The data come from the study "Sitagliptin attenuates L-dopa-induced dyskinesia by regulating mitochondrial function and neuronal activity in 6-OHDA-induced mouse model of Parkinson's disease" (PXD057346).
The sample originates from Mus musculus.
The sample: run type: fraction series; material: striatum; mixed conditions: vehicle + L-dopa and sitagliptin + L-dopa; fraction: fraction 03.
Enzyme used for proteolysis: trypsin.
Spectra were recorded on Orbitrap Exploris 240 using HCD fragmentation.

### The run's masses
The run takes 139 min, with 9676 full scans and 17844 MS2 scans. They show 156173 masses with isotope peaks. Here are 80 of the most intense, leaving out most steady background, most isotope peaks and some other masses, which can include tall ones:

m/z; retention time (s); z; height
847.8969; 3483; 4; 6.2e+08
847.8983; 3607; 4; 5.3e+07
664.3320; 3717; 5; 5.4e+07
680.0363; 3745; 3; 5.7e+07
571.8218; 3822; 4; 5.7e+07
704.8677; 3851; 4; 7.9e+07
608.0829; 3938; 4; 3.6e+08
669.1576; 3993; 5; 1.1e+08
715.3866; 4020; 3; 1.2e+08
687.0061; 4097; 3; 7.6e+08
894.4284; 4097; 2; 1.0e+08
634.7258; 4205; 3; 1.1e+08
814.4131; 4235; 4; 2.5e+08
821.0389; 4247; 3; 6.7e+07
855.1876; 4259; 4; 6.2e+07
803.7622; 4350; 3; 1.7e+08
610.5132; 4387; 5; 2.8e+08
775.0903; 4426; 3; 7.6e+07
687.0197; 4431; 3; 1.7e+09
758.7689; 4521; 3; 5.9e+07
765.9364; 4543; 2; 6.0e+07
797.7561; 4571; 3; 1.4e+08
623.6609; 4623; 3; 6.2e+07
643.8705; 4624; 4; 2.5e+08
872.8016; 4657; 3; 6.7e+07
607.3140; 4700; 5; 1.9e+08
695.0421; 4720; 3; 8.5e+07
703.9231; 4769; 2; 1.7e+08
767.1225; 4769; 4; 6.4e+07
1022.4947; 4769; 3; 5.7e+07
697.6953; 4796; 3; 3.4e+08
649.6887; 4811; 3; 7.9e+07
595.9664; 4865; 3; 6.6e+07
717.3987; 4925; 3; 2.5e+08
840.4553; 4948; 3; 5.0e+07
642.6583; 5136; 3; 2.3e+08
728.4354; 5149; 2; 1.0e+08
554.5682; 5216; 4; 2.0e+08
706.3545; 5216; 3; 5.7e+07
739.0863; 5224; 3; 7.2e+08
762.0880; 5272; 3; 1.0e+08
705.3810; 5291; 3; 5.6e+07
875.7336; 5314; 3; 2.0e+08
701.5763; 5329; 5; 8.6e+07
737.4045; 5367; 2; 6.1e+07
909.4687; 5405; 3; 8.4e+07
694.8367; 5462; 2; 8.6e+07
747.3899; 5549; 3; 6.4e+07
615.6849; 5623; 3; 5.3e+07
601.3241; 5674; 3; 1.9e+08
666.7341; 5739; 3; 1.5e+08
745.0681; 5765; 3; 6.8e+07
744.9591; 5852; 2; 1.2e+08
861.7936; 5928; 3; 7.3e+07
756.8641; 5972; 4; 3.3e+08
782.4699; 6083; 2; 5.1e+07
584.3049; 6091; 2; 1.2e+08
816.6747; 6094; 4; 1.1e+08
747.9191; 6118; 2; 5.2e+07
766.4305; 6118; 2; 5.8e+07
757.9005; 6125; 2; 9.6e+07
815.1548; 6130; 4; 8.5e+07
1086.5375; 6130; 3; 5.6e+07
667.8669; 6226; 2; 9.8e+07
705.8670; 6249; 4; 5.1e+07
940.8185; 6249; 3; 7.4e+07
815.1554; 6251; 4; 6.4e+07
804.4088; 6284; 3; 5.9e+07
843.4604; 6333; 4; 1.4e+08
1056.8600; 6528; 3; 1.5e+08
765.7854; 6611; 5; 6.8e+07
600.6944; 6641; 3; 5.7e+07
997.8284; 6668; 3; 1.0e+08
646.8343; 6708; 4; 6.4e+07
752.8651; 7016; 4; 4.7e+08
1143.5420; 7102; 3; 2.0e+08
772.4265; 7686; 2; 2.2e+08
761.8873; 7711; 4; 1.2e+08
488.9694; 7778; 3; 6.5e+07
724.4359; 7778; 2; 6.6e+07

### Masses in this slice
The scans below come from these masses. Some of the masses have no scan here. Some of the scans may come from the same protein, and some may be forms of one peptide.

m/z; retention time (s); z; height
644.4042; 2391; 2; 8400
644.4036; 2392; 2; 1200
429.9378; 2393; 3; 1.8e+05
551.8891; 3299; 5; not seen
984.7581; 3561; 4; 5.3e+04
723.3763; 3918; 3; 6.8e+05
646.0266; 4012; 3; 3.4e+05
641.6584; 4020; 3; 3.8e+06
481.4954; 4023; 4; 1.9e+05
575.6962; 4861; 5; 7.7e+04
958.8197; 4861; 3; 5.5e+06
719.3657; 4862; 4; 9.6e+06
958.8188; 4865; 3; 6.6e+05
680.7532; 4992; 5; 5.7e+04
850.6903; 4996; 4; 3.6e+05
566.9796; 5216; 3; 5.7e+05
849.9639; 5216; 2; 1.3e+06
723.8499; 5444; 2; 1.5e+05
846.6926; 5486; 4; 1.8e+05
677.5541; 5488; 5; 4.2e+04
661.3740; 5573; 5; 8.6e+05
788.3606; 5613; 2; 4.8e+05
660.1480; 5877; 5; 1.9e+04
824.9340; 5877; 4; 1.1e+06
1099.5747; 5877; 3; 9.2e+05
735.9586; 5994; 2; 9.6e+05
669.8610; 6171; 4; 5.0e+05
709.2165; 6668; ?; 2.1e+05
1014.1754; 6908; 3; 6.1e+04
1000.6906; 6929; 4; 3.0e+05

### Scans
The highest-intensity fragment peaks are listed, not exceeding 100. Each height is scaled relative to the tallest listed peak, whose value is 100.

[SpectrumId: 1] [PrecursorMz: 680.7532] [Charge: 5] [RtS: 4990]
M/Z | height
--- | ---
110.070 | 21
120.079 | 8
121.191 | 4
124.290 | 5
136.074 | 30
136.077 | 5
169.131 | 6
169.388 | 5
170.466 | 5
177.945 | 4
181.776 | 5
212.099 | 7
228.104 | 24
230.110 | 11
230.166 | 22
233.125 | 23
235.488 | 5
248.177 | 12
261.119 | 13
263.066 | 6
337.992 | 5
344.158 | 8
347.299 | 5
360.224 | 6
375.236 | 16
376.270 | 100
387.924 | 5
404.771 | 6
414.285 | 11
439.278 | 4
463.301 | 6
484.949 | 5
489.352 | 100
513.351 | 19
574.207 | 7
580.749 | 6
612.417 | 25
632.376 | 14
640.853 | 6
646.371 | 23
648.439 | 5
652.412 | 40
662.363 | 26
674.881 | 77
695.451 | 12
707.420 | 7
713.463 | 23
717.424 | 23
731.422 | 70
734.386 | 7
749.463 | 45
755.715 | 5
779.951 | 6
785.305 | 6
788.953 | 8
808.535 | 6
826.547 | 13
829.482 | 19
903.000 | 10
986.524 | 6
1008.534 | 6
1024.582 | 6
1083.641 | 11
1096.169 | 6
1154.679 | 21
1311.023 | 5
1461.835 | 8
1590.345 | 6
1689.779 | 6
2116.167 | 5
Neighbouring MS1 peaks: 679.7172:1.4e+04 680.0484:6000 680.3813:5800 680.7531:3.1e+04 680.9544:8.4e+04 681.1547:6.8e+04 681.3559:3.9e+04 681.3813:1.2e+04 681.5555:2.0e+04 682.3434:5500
Ranked matches:
1. [+229.1629]-ALVVTIQEAHGLPVM[+15.9949]DDQTQGSDPYIK[+229.1629]	very strong
Source protein: Synaptotagmin-11 (Syt11, Q9R0N3)
Interpreted peaks: y1 (376.270), y2 (489.352), b11(2+) (674.881), b12(2+) (731.422), y4 (749.463), y3 (652.412), immonium Y (136.074), b4 (612.417), b10(2+) (646.371), b5 (713.463), int PY-CO (233.125), intact tag (230.166), immonium H (110.070), b9 (1154.679), b3 (513.351), b14(2+) (829.482), y4(2+) (375.236), b6 (826.547), int PY (261.119), b5-H2O (695.451), int QT (230.110), b2 (414.285), b8 (1083.641), b15(2+) (903.000), b12 (1461.835), int PVM[+15.9949] (344.158), int QT-H2O (212.099), int PVM[+15.9949]DD (574.207), int M[+15.9949]D (263.066), y7 (1008.534), b6-H2O (808.535), b13(2+) (779.951)

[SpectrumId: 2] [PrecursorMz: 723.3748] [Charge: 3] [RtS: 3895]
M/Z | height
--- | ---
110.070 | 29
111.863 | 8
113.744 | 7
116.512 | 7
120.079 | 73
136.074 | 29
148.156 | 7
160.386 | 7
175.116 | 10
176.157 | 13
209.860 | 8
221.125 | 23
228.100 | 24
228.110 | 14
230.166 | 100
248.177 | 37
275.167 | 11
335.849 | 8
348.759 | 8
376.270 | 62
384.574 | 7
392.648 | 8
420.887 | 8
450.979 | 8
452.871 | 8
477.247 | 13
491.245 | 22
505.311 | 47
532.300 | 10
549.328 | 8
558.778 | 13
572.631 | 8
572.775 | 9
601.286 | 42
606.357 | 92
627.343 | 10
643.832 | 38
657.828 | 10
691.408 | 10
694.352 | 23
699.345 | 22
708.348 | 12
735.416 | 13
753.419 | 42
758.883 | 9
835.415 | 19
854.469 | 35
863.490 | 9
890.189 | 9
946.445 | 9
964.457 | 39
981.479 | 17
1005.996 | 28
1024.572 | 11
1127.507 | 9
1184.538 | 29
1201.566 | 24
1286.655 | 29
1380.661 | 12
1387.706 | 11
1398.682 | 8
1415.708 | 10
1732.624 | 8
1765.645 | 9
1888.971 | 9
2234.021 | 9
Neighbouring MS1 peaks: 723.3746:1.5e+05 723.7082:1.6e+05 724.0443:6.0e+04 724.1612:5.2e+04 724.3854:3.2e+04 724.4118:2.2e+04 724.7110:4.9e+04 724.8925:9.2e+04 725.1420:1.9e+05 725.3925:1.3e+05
Ranked matches:
1. [+229.1629]-YRW[+15.9949]TEYGLTFTEK[+229.1629]	moderate
Source protein: Non-selective voltage-gated ion channel VDAC1 (Vdac1, Q60932), if the peptide is right
Interpreted peaks: intact tag (230.166), y3 (606.357), immonium F (120.079), y1 (376.270), y2 (505.311), b7(2+) (601.286), y4 (753.419), b5-NH3 (964.457), y5 (854.469), immonium Y (136.074), b7-NH3 (1184.538), b7 (1201.566), b5(2+) (491.245), b9-H2O(2+) (699.345), b4-NH3 (835.415), b5 (981.479), y4-H2O (735.416), b9(2+) (708.348), y7 (1024.572), b2(2+) (275.167), b2-NH3 (532.300), b8(2+) (657.828), b6(2+) (572.775), b2 (549.328)

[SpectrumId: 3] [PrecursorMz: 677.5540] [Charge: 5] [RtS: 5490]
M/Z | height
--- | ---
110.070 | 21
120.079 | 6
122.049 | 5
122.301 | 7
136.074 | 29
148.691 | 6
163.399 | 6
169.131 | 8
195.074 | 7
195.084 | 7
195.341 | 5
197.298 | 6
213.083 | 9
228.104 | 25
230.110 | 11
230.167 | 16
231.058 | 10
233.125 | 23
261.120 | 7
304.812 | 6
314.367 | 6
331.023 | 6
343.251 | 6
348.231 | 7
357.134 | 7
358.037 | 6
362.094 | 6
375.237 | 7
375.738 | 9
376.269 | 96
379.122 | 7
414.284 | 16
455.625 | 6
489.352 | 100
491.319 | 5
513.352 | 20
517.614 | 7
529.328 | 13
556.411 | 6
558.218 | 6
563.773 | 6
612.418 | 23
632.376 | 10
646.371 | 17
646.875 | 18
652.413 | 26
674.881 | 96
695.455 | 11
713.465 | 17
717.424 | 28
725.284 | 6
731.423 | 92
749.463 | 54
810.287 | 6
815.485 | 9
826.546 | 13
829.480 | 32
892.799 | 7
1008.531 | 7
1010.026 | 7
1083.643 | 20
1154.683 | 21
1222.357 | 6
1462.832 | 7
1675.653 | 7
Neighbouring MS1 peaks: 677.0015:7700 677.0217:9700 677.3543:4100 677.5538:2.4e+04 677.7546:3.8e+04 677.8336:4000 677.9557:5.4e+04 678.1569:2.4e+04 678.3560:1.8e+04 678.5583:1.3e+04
Against scan 1, the neutral mass is about 16.00 Da lighter. The peaks in common include that scan's b12(2+), b14(2+), y1, y2, y3, y4, y4(2+) and y7.
Ranked matches:
1. [+229.1629]-ALVVTIQEAHGLPVMDDQTQGSDPYIK[+229.1629]	very strong
Source protein: Synaptotagmin-11 (Syt11, Q9R0N3)
Interpreted peaks: y2 (489.352), y1 (376.269), b11(2+) (674.881), b12(2+) (731.423), y4 (749.463), b14(2+) (829.480), immonium Y (136.074), y3 (652.413), b4 (612.418), int PY-CO (233.125), b9 (1154.683), immonium H (110.070), b8 (1083.643), b3 (513.352), b10(2+)+i (646.875), b5 (713.465), b10(2+) (646.371), intact tag (230.167), b2 (414.284), b6 (826.546), int QT (230.110), b5-H2O (695.455), int DD (231.058), int DP (213.083), y4(2+) (375.237), b17(2+) (1010.026), y7 (1008.531), int HG (195.084), int GSDP (357.134), int PY (261.120), int PVMDD (558.218), int MDD (362.094)

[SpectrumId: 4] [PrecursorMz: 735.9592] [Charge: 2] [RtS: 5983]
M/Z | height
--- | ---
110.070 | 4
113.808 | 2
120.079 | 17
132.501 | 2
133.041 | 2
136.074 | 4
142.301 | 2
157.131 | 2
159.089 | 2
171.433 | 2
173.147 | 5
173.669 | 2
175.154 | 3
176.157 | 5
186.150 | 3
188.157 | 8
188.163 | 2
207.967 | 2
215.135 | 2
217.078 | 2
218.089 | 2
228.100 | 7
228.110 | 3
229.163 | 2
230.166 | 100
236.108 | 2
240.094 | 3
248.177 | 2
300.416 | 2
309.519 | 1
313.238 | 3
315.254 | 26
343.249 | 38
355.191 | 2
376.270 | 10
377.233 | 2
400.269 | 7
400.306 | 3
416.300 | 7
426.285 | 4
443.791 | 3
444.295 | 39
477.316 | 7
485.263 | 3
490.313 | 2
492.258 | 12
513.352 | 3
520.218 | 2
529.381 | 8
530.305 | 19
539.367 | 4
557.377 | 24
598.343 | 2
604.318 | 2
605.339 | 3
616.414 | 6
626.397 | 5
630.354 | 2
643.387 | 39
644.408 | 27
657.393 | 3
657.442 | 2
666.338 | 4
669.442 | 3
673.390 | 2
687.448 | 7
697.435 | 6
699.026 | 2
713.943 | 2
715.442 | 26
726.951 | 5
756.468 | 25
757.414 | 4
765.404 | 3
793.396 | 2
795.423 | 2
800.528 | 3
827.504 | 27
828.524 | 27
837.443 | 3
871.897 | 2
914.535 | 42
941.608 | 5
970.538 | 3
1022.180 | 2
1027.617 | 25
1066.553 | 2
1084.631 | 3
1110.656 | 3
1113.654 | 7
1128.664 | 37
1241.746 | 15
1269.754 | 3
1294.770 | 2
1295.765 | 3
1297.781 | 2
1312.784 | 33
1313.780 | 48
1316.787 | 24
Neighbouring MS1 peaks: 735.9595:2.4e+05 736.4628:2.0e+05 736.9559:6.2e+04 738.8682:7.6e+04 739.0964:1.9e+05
Ranked matches:
1. [+229.1629]-LTLSALLD[-18.0106]GK[+229.1629]	moderate
2. [+229.1629]-LTLSALID[-18.0106]GK[+229.1629]	very weak
The I/L forms fit the peaks equally well.
Source protein: Non-selective voltage-gated ion channel VDAC1 (Vdac1, Q60932) (or a close relative)
Interpreted peaks for the leading candidate: intact tag (230.166), y7 (914.535), b2 (444.295), y4 (643.387), b1 (343.249), y9 (1128.664), b4 (644.408), y6 (827.504), b6 (828.524), b5 (715.442), a1 (315.254), y8 (1027.617), y5 (756.468), b3 (557.377), y3 (530.305), y1 (376.270), a3 (529.381), a5 (687.448), a2 (416.300), b5-H2O (697.435), a4 (616.414), b4-H2O (626.397), p-H2O(2+) (726.951), b7 (941.608), b2-H2O (426.285), b3-H2O (539.367), y9-H2O (1110.656), a6 (800.528), int TL (215.135)

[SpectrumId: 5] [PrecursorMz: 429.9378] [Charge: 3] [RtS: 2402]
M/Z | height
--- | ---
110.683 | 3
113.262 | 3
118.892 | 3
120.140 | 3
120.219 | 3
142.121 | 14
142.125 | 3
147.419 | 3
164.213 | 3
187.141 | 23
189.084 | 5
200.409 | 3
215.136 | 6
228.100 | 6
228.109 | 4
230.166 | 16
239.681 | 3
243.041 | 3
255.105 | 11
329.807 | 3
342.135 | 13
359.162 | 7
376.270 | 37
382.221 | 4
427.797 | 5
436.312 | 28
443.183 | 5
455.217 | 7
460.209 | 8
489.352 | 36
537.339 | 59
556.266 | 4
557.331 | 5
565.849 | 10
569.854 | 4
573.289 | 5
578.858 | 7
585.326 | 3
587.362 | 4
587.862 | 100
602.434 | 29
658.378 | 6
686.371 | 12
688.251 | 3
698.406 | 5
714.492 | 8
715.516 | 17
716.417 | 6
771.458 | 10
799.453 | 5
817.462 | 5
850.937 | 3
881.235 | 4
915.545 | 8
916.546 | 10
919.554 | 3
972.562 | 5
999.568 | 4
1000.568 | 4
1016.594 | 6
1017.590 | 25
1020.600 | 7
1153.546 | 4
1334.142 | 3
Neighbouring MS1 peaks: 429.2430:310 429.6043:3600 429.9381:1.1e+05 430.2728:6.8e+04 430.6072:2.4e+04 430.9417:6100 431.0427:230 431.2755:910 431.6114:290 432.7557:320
Ranked matches:
1. ITSDRLLIK[+229.1629]	very strong
Source protein: Dihydropyrimidinase-related protein 2 (Dpysl2, O08553) (or a close relative)
Interpreted peaks: y8(2+) (587.862), y7(2+) (537.339), y1 (376.270), y2 (489.352), y3 (602.434), y5(2+) (436.312), a2 (187.141), y4 (715.516), intact tag (230.166), b6 (686.371), a7 (771.458), int TSDR (460.209), y8-H2O(2+) (578.858), int SDR (359.162), a6 (658.378), b2 (215.136), b5 (573.289), y5-NH3(2+) (427.797), b7 (799.453), int TS (189.084), b5-NH3 (556.266)

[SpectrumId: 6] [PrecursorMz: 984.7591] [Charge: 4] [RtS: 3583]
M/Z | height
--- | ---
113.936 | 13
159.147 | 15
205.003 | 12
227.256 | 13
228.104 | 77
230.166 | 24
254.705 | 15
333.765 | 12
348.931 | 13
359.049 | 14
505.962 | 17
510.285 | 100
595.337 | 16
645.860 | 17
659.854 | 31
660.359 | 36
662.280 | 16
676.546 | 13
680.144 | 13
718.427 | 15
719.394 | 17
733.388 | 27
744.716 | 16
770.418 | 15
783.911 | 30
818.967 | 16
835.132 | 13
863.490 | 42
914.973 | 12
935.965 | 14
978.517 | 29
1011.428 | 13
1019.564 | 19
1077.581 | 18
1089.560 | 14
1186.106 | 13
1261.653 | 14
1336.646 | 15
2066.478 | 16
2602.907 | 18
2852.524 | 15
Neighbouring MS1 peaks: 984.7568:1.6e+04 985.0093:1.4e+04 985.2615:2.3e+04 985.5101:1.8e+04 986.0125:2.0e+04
Ranked matches:
1. [+229.1629]-TK[+229.1629]SEN[+0.9840]GLEFTSSGSANTETTK[+229.1629]VN[+0.9840]GSLETK[+229.1629]	strong
Source protein: Non-selective voltage-gated ion channel VDAC1 (Vdac1, Q60932)
Interpreted peaks: b5(2+) (510.285), y6 (863.490), b8(2+)+i (660.359), b8(2+) (659.854), b10(2+) (783.911), y7 (978.517), b9(2+) (733.388), intact tag (230.166), b5 (1019.564), y8 (1077.581), b7(2+) (595.337), y11(2+) (818.967), y17-H2O(2+) (1089.560)

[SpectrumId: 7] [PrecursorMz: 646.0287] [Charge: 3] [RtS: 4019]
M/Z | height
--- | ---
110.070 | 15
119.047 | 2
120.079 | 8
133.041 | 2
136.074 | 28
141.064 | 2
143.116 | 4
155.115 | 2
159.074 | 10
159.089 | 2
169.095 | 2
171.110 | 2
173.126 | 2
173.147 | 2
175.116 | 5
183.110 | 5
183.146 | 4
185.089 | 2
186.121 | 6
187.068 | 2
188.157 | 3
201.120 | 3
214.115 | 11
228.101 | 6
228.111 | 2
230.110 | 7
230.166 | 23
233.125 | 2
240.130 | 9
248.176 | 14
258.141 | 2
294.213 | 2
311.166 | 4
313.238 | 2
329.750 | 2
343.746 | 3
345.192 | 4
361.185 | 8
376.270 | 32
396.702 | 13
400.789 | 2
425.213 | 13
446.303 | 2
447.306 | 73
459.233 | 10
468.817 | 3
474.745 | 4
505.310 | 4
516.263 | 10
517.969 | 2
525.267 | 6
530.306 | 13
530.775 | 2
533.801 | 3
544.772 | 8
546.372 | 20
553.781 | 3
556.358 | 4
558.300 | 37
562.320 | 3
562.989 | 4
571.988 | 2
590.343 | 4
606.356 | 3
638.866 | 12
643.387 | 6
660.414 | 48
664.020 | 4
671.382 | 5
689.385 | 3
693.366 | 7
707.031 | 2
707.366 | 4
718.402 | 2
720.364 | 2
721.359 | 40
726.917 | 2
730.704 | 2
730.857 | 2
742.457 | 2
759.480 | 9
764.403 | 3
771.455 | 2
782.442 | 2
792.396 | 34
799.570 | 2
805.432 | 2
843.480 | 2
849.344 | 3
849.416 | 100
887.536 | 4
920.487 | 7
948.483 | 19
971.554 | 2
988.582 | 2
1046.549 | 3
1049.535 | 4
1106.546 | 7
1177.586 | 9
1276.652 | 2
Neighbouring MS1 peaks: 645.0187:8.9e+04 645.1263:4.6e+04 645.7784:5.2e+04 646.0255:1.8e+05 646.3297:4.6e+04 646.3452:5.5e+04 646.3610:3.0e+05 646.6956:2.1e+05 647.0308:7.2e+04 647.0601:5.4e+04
Ranked matches:
1. [+229.1629]-DNVYAGVTGAVNVAK[+229.1629]	very strong
Source protein: Perilipin-4 (Plin4, O88492)
Interpreted peaks: b6 (849.416), y2 (447.306), y4 (660.414), b4 (721.359), b3 (558.300), b5 (792.396), y1 (376.270), immonium Y (136.074), intact tag (230.166), y3 (546.372), b7 (948.483), a3 (530.306), int NV (214.115), int TG (159.074), b2 (459.233), y5 (759.480), int GVT-H2O (240.130), b10 (1177.586), a4 (693.366), a7 (920.487), b9 (1106.546), int TGA (230.110), y4-NH3 (643.387), int NV-CO (186.121), int VT-H2O (183.110), y7 (887.536), b1 (345.192), b8 (1049.535), int AV-CO (143.116), int VT (201.120), a5 (764.403), y5-NH3 (742.457), int TG-H2O (141.064), y8 (988.582), b11 (1276.652), y8-NH3 (971.554), int GVT (258.141), int AV (171.110), int VT-CO (173.126)

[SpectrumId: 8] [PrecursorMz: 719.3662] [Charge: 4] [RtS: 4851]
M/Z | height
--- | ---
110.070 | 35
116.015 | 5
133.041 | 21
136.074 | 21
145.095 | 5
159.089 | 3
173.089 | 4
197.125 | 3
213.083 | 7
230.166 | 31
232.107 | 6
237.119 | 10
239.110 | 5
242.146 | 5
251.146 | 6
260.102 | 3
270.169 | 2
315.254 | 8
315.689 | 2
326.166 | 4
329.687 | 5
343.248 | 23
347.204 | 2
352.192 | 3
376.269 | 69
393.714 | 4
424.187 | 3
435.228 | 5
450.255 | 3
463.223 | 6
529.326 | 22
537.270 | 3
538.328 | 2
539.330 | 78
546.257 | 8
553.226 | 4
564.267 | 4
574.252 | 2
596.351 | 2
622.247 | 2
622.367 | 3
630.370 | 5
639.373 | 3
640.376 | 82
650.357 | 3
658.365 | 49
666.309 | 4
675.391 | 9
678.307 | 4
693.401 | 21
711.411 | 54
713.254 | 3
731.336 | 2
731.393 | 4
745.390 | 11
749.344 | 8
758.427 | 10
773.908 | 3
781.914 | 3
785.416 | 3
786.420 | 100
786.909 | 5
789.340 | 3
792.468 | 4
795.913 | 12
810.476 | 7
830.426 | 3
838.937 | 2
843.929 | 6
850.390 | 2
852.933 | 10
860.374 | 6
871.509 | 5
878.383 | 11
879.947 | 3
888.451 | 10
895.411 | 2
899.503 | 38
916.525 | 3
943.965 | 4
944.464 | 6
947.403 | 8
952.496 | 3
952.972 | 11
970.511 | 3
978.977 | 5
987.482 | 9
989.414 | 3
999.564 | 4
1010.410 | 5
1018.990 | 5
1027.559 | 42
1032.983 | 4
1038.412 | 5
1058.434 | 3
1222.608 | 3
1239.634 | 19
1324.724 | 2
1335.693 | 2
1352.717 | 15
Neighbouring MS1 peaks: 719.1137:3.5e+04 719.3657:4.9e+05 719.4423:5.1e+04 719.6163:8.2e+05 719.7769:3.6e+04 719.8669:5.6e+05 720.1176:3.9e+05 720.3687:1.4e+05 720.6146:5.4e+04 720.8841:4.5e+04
Ranked matches:
1. [+229.1629]-IWEQIQPDLHTNAEC[+57.0215]VATYK[+229.1629]	very strong
Source protein: Aminoacyl tRNA synthase complex-interacting multifunctional protein 1 (Aimp1, P31230)
Interpreted peaks: b4 (786.420), y3 (640.376), y2 (539.330), y1 (376.269), y4 (711.411), b3 (658.365), b6 (1027.559), b5 (899.503), immonium H (110.070), intact tag (230.166), b1 (343.248), b2 (529.326), y4-H2O (693.401), immonium C(cam) (133.041), immonium Y (136.074), b8 (1239.634), b9 (1352.717), b11(2+) (795.913), b14(2+) (952.972), b10(2+) (745.390), b13(2+) (888.451), a4 (758.427), b12(2+) (852.933), a1 (315.254), int PD (213.083), y5 (810.476), int C[+57.0215]V-CO (232.107), int PDLH (463.223), b14-NH3(2+) (944.464), b12-H2O(2+) (843.929), int LH (251.146), a5 (871.509), int QI (242.146), b11-H2O(2+) (786.909), int HT (239.110), int AT-CO (145.095), a3 (630.370), a6 (999.564), int AT (173.089), y5-H2O (792.468), int PDL (326.166), int PDLHT (564.267), int PDLHTN (678.307), b15(2+) (1032.983), b14-H2O(2+) (943.965), b13-NH3(2+) (879.947), y3-H2O (622.367), int HTNA (424.187), y6-H2O (952.496), y6 (970.511), immonium W (159.089), int LHT (352.192), b8-NH3 (1222.608), int C[+57.0215]V (260.102), y2(2+) (270.169), y4-H2O(2+) (347.204), b9-NH3 (1335.693), a9 (1324.724)

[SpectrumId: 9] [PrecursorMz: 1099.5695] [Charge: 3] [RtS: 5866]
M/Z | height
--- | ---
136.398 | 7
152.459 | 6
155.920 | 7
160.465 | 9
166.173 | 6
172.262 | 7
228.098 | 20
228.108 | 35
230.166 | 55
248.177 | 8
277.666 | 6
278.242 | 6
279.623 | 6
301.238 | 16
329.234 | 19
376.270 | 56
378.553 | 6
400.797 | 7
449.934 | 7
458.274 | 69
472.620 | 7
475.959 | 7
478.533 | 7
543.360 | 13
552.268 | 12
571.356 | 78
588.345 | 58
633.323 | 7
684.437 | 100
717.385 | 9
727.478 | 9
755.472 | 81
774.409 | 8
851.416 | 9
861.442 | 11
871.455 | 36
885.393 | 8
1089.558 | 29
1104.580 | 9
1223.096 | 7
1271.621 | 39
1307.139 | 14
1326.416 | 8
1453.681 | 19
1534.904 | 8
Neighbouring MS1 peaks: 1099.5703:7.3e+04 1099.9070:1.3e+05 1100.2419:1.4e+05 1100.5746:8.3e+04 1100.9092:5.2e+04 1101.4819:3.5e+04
Ranked matches:
1. [+229.1629]-VEILAPPNGSVPGDRITFDAFPGEPDK[+229.1629]	strong
Source protein: Aminoacyl tRNA synthase complex-interacting multifunctional protein 1 (Aimp1, P31230)
Interpreted peaks: b4 (684.437), b5 (755.472), b3 (571.356), b2 (458.274), y3 (588.345), y1 (376.270), intact tag (230.166), y22(2+) (1271.621), y6 (871.455), y8 (1089.558), b1 (329.234), a1 (301.238), y23(2+) (1307.139), a3 (543.360), int PPNGSV (552.268), y13(2+) (861.442), b19(2+) (1104.580), y4 (717.385), a5 (727.478), y5 (774.409), y21(2+) (1223.096)

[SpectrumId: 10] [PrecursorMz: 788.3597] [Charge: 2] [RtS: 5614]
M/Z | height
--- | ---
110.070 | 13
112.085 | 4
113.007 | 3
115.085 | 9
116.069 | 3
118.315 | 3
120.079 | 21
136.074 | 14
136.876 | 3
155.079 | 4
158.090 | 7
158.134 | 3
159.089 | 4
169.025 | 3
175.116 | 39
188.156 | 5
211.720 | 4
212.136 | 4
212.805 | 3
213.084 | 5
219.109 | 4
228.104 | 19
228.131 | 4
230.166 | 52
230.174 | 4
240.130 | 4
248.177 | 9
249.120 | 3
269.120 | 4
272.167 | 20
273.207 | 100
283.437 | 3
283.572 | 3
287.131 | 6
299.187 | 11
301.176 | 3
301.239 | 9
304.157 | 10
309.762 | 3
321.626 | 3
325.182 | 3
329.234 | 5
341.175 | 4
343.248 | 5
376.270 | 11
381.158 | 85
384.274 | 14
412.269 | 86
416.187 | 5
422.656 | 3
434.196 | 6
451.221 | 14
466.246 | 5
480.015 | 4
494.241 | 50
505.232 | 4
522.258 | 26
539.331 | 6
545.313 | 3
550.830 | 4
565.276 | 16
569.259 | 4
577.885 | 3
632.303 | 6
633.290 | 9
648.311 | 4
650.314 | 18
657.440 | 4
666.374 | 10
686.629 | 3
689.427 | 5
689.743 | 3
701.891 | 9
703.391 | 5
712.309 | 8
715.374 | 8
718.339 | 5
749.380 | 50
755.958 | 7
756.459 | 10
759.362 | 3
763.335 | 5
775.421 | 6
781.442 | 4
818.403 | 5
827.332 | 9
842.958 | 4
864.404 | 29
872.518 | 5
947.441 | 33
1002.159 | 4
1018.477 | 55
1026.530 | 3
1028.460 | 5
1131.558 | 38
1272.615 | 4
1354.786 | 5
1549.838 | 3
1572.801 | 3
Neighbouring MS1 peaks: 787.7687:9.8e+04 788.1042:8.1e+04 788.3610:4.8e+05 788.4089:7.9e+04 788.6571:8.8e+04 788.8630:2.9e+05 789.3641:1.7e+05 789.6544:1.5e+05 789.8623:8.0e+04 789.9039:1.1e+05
Ranked matches:
1. [+229.1629]-C[+47.9847]LAM[+15.9949]DVQAFER	strong
Source protein: cAMP-dependent protein kinase type II-beta regulatory subunit (Prkar2b, P31324)
Interpreted peaks: b1 (381.158), y9-CH4SO (1018.477), intact tag (230.166), b2 (494.241), y6 (749.380), y1 (175.116), y10-CH4SO (1131.558), y8-CH4SO (947.441), y7 (864.404), y4 (522.258), immonium F (120.079), y5 (650.314), b3 (565.276), y3 (451.221), y2 (304.157), b5 (827.332), y5-NH3 (633.290), b4 (712.309), y1-NH3 (158.090), y3-NH3 (434.196), y2-NH3 (287.131), y5-H2O (632.303), b5-CH4SO (763.335), a2 (466.246), b4-CH4SO (648.311), y4-NH3 (505.232), immonium R-NH3 (112.085)

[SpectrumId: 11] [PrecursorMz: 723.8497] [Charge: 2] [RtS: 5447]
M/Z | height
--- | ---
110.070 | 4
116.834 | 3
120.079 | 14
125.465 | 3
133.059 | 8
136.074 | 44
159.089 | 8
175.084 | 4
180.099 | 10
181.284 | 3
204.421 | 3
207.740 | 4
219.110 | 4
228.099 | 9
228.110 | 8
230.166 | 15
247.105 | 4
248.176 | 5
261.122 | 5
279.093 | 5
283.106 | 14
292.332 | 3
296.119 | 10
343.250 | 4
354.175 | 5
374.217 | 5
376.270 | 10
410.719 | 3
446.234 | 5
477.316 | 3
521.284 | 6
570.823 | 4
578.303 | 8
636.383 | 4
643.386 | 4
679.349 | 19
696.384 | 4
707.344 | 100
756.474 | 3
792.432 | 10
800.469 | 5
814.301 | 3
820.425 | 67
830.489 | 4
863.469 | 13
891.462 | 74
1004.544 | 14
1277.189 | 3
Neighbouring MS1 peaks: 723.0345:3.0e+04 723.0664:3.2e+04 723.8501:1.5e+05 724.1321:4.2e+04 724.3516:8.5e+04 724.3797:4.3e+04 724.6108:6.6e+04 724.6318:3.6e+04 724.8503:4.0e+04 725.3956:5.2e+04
Ranked matches:
1. [+229.1629]-GSFGELALM[+15.9949]YN	very strong
Source protein: cAMP-dependent protein kinase type II-beta regulatory subunit (Prkar2b, P31324) (or a close relative)
Interpreted peaks: b5 (707.344), b7 (891.462), b6 (820.425), immonium Y (136.074), a5 (679.349), intact tag (230.166), b8 (1004.544), immonium F (120.079), a7 (863.469), a6 (792.432), y2 (296.119), y1 (133.059), b4 (578.303), b3 (521.284), y2-NH3 (279.093), b2 (374.217), int LM[+15.9949] (261.122)

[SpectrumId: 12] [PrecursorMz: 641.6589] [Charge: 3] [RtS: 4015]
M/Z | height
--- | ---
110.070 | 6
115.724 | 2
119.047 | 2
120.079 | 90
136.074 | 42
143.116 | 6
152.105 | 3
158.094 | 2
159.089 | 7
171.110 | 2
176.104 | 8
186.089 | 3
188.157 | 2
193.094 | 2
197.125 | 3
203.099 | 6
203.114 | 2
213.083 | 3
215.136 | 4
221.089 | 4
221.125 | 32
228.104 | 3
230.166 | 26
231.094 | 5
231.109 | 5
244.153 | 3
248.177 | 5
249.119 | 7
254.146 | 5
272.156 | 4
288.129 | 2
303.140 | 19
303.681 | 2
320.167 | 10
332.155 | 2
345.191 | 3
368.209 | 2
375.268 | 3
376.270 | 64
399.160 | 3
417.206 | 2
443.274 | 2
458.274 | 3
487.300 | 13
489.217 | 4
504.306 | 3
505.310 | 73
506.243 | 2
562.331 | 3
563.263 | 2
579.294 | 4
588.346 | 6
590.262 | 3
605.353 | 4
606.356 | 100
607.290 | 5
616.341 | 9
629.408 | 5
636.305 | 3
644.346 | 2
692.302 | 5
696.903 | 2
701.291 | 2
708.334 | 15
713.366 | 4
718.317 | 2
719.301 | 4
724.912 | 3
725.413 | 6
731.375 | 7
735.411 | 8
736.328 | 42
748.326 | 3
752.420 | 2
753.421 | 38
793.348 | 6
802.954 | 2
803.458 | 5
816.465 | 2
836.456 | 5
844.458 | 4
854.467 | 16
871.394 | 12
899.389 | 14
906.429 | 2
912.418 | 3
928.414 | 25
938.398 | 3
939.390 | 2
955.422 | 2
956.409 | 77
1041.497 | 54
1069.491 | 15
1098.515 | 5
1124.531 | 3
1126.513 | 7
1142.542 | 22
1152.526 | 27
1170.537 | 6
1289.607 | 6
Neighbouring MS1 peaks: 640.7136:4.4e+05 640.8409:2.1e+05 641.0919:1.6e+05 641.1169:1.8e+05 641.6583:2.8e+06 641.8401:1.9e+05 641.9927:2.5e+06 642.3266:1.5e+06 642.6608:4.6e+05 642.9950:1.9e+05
Ranked matches:
1. YRWTEYGLTFTEK[+229.1629]	very strong
Source protein: Non-selective voltage-gated ion channel VDAC1 (Vdac1, Q60932)
Interpreted peaks: y3 (606.356), immonium F (120.079), b7 (956.409), y2 (505.310), y1 (376.270), a8 (1041.497), immonium Y (136.074), b5 (736.328), y4 (753.421), int TF-CO (221.125), b9-H2O (1152.526), intact tag (230.166), a7 (928.414), a9 (1142.542), b2-NH3 (303.140), y5 (854.467), a5 (708.334), b8 (1069.491), b6 (899.389), y2-H2O (487.300), a6 (871.394), b2 (320.167), y4-H2O (735.411), int TF (249.119), immonium W (159.089), int GL-CO (143.116), int TE-CO (203.099), b9 (1170.537), y3-H2O (588.346), int GLT-H2O (254.146), b4 (607.290), int TE (231.094), int TF-H2O (231.109), y5-H2O (836.456), b3-NH3 (489.217), int YG (221.089), int GLT (272.156), a4 (579.294), int LT (215.136), b5-NH3 (719.301), b7-H2O (938.398), y2-H2O(2+) (244.153), int LT-H2O (197.125), b4-NH3 (590.262), int TE-H2O (213.083), int GL (171.110), b3 (506.243), y4-H2O(2+) (368.209), int WT (288.129), int YG-CO (193.094), y3(2+) (303.681), b5-H2O (718.317), b7-NH3 (939.390)

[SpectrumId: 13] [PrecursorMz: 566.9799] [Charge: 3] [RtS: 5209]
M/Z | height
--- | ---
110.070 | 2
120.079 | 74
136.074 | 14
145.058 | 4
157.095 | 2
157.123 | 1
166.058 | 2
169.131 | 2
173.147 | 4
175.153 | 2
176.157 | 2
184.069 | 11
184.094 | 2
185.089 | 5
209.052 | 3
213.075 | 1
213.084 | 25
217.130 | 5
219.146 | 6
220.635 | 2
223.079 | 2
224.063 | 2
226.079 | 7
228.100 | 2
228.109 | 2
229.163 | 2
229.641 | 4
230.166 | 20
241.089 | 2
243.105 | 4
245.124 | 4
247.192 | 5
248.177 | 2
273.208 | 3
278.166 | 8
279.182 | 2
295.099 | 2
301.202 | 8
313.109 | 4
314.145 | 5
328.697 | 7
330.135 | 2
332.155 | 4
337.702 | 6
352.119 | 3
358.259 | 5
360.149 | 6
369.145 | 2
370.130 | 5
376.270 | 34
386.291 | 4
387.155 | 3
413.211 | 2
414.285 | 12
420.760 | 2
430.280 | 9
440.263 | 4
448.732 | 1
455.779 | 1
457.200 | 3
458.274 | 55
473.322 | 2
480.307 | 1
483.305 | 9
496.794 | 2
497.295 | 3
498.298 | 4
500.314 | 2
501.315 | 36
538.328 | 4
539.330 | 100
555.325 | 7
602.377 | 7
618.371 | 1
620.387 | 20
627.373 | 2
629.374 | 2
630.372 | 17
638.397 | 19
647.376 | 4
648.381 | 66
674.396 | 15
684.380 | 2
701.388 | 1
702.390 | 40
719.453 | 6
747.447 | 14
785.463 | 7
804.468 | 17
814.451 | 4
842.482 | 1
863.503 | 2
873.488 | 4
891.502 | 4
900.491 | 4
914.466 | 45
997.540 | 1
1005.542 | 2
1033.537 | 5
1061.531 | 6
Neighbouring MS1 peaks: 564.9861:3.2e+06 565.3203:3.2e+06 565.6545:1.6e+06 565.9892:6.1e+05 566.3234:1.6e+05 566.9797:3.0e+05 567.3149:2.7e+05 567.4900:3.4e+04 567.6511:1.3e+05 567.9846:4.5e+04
Ranked matches:
1. [+229.1629]-K[+100.0160]PFPDFVYK[+229.1629]	strong
Source protein: Dihydropyrimidinase-related protein 2 (Dpysl2, O08553)
Interpreted peaks: y2 (539.330), immonium F (120.079), b1 (458.274), b5 (914.466), b3 (702.390), y1 (376.270), int PD (213.084), y3-H2O (620.387), intact tag (230.166), y3 (638.397), a3 (674.396), immonium Y (136.074), a1 (430.280), b2(2+) (278.166), b2 (555.325), y4 (785.463), int FPD (360.149), b6 (1061.531), int PF-CO (217.130), a6 (1033.537), y1-H2O (358.259), int PD-CO (185.089), y5 (900.491), b1(2+) (229.641), int PF (245.124), int PFPD (457.200), b3-H2O (684.380), y6 (997.540), b5-H2O(2+) (448.732)

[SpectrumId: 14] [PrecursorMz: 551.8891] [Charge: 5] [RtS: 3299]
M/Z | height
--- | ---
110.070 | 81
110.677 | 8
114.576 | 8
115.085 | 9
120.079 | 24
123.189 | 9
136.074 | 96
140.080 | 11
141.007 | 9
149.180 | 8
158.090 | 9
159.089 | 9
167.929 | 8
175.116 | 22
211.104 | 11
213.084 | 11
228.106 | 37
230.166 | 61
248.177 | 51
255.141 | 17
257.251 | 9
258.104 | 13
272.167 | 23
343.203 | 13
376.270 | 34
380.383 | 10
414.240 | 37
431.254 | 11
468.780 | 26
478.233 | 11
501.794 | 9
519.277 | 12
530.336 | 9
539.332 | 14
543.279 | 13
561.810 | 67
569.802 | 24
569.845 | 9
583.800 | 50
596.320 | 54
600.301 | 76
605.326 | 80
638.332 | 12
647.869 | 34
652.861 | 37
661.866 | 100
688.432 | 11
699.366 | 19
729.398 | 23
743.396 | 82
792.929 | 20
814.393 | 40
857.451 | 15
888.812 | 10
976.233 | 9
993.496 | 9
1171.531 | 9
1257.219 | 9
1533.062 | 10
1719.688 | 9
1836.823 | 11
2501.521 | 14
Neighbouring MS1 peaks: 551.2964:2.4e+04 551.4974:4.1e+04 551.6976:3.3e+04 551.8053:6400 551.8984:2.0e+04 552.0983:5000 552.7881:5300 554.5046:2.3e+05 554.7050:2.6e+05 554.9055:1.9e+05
Ranked matches:
1. [+229.1629]-K[+229.1629]HPDADSLYVEEVDVGEAAPR	strong
Source protein: Aminoacyl tRNA synthase complex-interacting multifunctional protein 1 (Aimp1, P31230)
Interpreted peaks: b8(2+) (661.866), immonium Y (136.074), b9(2+) (743.396), immonium H (110.070), b7(2+) (605.326), y6 (600.301), b6(2+) (561.810), intact tag (230.166), b7-H2O(2+) (596.320), y8 (814.393), y4 (414.240), b8-H2O(2+) (652.861), b4(2+) (468.780), y2 (272.167), y1 (175.116), b10(2+) (792.929), y7 (699.366), y2-NH3 (255.141), b11(2+) (857.451), int GEA (258.104), y5 (543.279), y3 (343.203), int PD (213.084), y11 (1171.531), y1-NH3 (158.090)

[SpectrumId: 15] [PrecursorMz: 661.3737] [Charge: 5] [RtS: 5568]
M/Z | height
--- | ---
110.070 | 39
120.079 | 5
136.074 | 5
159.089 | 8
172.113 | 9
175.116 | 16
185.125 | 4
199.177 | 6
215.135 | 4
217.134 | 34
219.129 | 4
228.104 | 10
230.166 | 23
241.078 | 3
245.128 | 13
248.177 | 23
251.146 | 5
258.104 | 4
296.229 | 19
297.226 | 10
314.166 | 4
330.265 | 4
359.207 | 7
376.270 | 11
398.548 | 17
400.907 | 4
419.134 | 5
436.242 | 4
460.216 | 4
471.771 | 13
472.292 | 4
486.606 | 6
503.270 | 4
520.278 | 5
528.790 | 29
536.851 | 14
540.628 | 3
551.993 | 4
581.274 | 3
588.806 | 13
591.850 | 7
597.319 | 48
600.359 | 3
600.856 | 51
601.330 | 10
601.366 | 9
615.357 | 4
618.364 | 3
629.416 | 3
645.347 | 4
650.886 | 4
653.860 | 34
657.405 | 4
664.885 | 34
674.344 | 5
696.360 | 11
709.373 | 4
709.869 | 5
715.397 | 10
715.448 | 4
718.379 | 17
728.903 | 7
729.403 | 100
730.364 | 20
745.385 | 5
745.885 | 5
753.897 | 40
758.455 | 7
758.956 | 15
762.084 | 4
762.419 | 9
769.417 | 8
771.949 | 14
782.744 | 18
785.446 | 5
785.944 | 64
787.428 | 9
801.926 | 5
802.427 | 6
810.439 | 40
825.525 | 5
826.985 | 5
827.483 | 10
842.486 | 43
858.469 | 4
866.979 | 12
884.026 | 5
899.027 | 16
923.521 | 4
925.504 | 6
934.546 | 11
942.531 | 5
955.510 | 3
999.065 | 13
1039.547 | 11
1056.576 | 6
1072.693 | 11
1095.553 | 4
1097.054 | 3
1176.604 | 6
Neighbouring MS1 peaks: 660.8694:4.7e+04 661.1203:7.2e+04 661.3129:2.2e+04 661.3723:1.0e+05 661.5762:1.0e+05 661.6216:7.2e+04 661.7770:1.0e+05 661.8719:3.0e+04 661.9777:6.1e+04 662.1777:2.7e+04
Ranked matches:
1. [+229.1629]-EIEELK[+229.1629]QELILAEIHNGVEQVRVR	very strong
Source protein: Aminoacyl tRNA synthase complex-interacting multifunctional protein 1 (Aimp1, P31230)
Interpreted peaks: b8(2+) (729.403), b9(2+) (785.944), b6(2+) (600.856), y10(2+) (597.319), b10(2+) (842.486), y13(2+) (753.897), y14(2+) (810.439), immonium H (110.070), b7(2+) (664.885), y11(2+) (653.860), y9(2+) (528.790), intact tag (230.166), b4 (730.364), y12(2+) (718.379), y10(3+) (398.548), y1 (175.116), b11(2+) (899.027), y10-NH3(2+) (588.806), y8(2+) (471.771), b13(2+) (999.065), y15(2+) (866.979), b12(2+) (934.546), y9-NH3 (1039.547), b3 (601.330), y6-NH3 (769.417), b6-H2O(2+) (591.850), b1 (359.207), y10-NH3 (1176.604), y14-NH3(2+)+i (802.427), b20(3+) (925.504), y9 (1056.576), y13-NH3(2+)+i (745.885), y9-NH3(2+) (520.278), y14-NH3(2+) (801.926), y8 (942.531), int IH (251.146), y12-NH3(2+) (709.869), y13-NH3(2+) (745.385), int LA (185.125), int K[+229.1629]QE (615.357), int QE (258.104), y12-H2O(2+) (709.373), b2 (472.292), y15-NH3(2+) (858.469), int LAE (314.166), y11(3+) (436.242), y5 (657.405), y16(2+) (923.521), y11-NH3(2+) (645.347), y14(3+) (540.628)

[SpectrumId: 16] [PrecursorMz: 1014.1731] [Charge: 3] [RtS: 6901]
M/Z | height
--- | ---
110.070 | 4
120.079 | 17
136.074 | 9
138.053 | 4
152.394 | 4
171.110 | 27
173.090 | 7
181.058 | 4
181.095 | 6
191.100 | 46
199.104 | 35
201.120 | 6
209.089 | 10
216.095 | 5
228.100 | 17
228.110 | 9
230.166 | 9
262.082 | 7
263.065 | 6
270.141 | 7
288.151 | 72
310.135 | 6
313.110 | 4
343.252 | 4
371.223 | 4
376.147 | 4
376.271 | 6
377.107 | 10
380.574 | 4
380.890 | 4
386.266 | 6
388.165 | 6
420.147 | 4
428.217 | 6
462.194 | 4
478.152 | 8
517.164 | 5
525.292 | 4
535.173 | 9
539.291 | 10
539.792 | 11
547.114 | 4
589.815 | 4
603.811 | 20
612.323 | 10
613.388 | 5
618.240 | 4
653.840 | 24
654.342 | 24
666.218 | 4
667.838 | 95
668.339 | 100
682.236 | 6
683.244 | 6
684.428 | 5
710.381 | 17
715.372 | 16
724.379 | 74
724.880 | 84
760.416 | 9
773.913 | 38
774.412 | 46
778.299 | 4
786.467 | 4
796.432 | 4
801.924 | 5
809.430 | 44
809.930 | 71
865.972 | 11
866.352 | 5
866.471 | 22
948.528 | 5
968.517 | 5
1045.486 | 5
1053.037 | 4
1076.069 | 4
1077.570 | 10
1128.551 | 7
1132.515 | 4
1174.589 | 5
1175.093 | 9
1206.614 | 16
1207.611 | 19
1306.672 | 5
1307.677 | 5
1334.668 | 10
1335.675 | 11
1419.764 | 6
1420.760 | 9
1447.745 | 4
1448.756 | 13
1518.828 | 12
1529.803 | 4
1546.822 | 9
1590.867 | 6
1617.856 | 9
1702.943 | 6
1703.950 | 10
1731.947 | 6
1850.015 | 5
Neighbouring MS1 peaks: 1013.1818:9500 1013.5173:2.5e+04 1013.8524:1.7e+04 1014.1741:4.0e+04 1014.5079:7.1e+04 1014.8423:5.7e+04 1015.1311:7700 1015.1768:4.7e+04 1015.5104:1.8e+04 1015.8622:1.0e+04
Ranked matches:
1. [+229.1629]-RNIATYEEQLVALFGTNM[+15.9949]DIVEPTA	very strong
Source protein: cAMP-dependent protein kinase type II-beta regulatory subunit (Prkar2b, P31324)
Interpreted peaks: b9(2+)+i (668.339), b9(2+) (667.838), b10(2+)+i (724.880), b10(2+) (724.379), y3 (288.151), b12(2+)+i (809.930), y2 (191.100), b11(2+)+i (774.412), b12(2+) (809.430), b11(2+) (773.913), b13(2+)+i (866.471), b8(2+) (603.811), b8+i (1207.611), immonium F (120.079), b10-H2O(2+) (715.372), b8 (1206.614), a11 (1518.828), b13(2+) (865.972), b9+i (1335.675), b7(2+)+i (539.792), b9 (1334.668), b7(2+) (539.291), b7 (1077.570), int NM[+15.9949]D (377.107), b11 (1546.822), b12 (1617.856), intact tag (230.166), a10+i (1420.760), immonium Y (136.074), int TNM[+15.9949]D (478.152), y2-H2O (173.090), y3-H2O (270.141), a10 (1419.764), b1 (386.266), a9+i (1307.677), b4 (684.428), b6 (948.528), b3 (613.388), a9 (1306.672), int GTNM[+15.9949] (420.147), int M[+15.9949]DI (376.147), b10 (1447.745), b11-NH3 (1529.803)

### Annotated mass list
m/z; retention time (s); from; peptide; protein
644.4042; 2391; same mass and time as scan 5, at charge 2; ITSDRLLIK[+229.1629]; Dpysl2 (or a close relative)
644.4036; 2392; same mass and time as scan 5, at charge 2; ITSDRLLIK[+229.1629]; Dpysl2 (or a close relative)
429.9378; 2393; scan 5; ITSDRLLIK[+229.1629]; Dpysl2 (or a close relative)
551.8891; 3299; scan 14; [+229.1629]-K[+229.1629]HPDADSLYVEEVDVGEAAPR; Aimp1
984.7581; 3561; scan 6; [+229.1629]-TK[+229.1629]SEN[+0.9840]GLEFTSSGSANTETTK[+229.1629]VN[+0.9840]GSLETK[+229.1629]; Vdac1
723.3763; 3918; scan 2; [+229.1629]-YRW[+15.9949]TEYGLTFTEK[+229.1629] (uncertain); Vdac1, if the peptide is right
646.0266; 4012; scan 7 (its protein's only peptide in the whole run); [+229.1629]-DNVYAGVTGAVNVAK[+229.1629]; Plin4 (rests on one peptide)
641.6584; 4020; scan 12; YRWTEYGLTFTEK[+229.1629]; Vdac1
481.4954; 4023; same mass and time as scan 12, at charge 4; YRWTEYGLTFTEK[+229.1629]; Vdac1
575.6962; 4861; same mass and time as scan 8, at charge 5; [+229.1629]-IWEQIQPDLHTNAEC[+57.0215]VATYK[+229.1629]; Aimp1
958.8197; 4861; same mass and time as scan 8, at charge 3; [+229.1629]-IWEQIQPDLHTNAEC[+57.0215]VATYK[+229.1629]; Aimp1
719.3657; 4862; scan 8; [+229.1629]-IWEQIQPDLHTNAEC[+57.0215]VATYK[+229.1629]; Aimp1
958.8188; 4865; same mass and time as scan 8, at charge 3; [+229.1629]-IWEQIQPDLHTNAEC[+57.0215]VATYK[+229.1629]; Aimp1
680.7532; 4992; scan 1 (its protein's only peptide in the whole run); [+229.1629]-ALVVTIQEAHGLPVM[+15.9949]DDQTQGSDPYIK[+229.1629]; Syt11 (rests on one peptide)
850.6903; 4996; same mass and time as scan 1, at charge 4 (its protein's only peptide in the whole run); [+229.1629]-ALVVTIQEAHGLPVM[+15.9949]DDQTQGSDPYIK[+229.1629]; Syt11 (rests on one peptide)
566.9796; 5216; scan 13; [+229.1629]-K[+100.0160]PFPDFVYK[+229.1629]; Dpysl2
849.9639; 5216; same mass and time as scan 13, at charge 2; [+229.1629]-K[+100.0160]PFPDFVYK[+229.1629]; Dpysl2
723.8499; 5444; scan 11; [+229.1629]-GSFGELALM[+15.9949]YN; Prkar2b (or a close relative)
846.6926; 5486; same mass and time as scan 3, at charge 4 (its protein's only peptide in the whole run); [+229.1629]-ALVVTIQEAHGLPVMDDQTQGSDPYIK[+229.1629]; Syt11 (rests on one peptide)
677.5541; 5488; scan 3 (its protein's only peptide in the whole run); [+229.1629]-ALVVTIQEAHGLPVMDDQTQGSDPYIK[+229.1629]; Syt11 (rests on one peptide)
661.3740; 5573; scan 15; [+229.1629]-EIEELK[+229.1629]QELILAEIHNGVEQVRVR; Aimp1
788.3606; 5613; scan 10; [+229.1629]-C[+47.9847]LAM[+15.9949]DVQAFER; Prkar2b
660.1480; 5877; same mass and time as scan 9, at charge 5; [+229.1629]-VEILAPPNGSVPGDRITFDAFPGEPDK[+229.1629]; Aimp1
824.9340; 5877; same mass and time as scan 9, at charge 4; [+229.1629]-VEILAPPNGSVPGDRITFDAFPGEPDK[+229.1629]; Aimp1
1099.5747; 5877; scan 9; [+229.1629]-VEILAPPNGSVPGDRITFDAFPGEPDK[+229.1629]; Aimp1
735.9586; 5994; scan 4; [+229.1629]-LTLSALLD[-18.0106]GK[+229.1629] (I or L uncertain); Vdac1 (or a close relative)
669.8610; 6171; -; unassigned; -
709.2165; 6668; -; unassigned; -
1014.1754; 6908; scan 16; [+229.1629]-RNIATYEEQLVALFGTNM[+15.9949]DIVEPTA; Prkar2b
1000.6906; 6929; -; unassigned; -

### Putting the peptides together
- Scans 4, 6 and 12: 3 peptides of Non-selective voltage-gated ion channel VDAC1 (Vdac1, Q60932). These scans cover residues 46-87 and 270-279 of its 296 residues. 1 of the peptides could also come from a close relative. Scan 2 may belong here too.
- Scans 5 and 13: 2 peptides of Dihydropyrimidinase-related protein 2 (Dpysl2, O08553). These scans cover residues 12-20 and 472-480 of its 572 residues. 1 of the peptides could also come from a close relative.
- Scans 8, 9, 14 and 15: 4 peptides of Aminoacyl tRNA synthase complex-interacting multifunctional protein 1 (Aimp1, P31230). These scans cover residues 58-81, 165-185, 234-260 and 268-287 of its 310 residues.
- Scans 10, 11 and 16: 3 peptides of cAMP-dependent protein kinase type II-beta regulatory subunit (Prkar2b, P31324). These scans cover residues 217-227, 371-381 and 392-416 of its 416 residues. 1 of the peptides could also come from a close relative.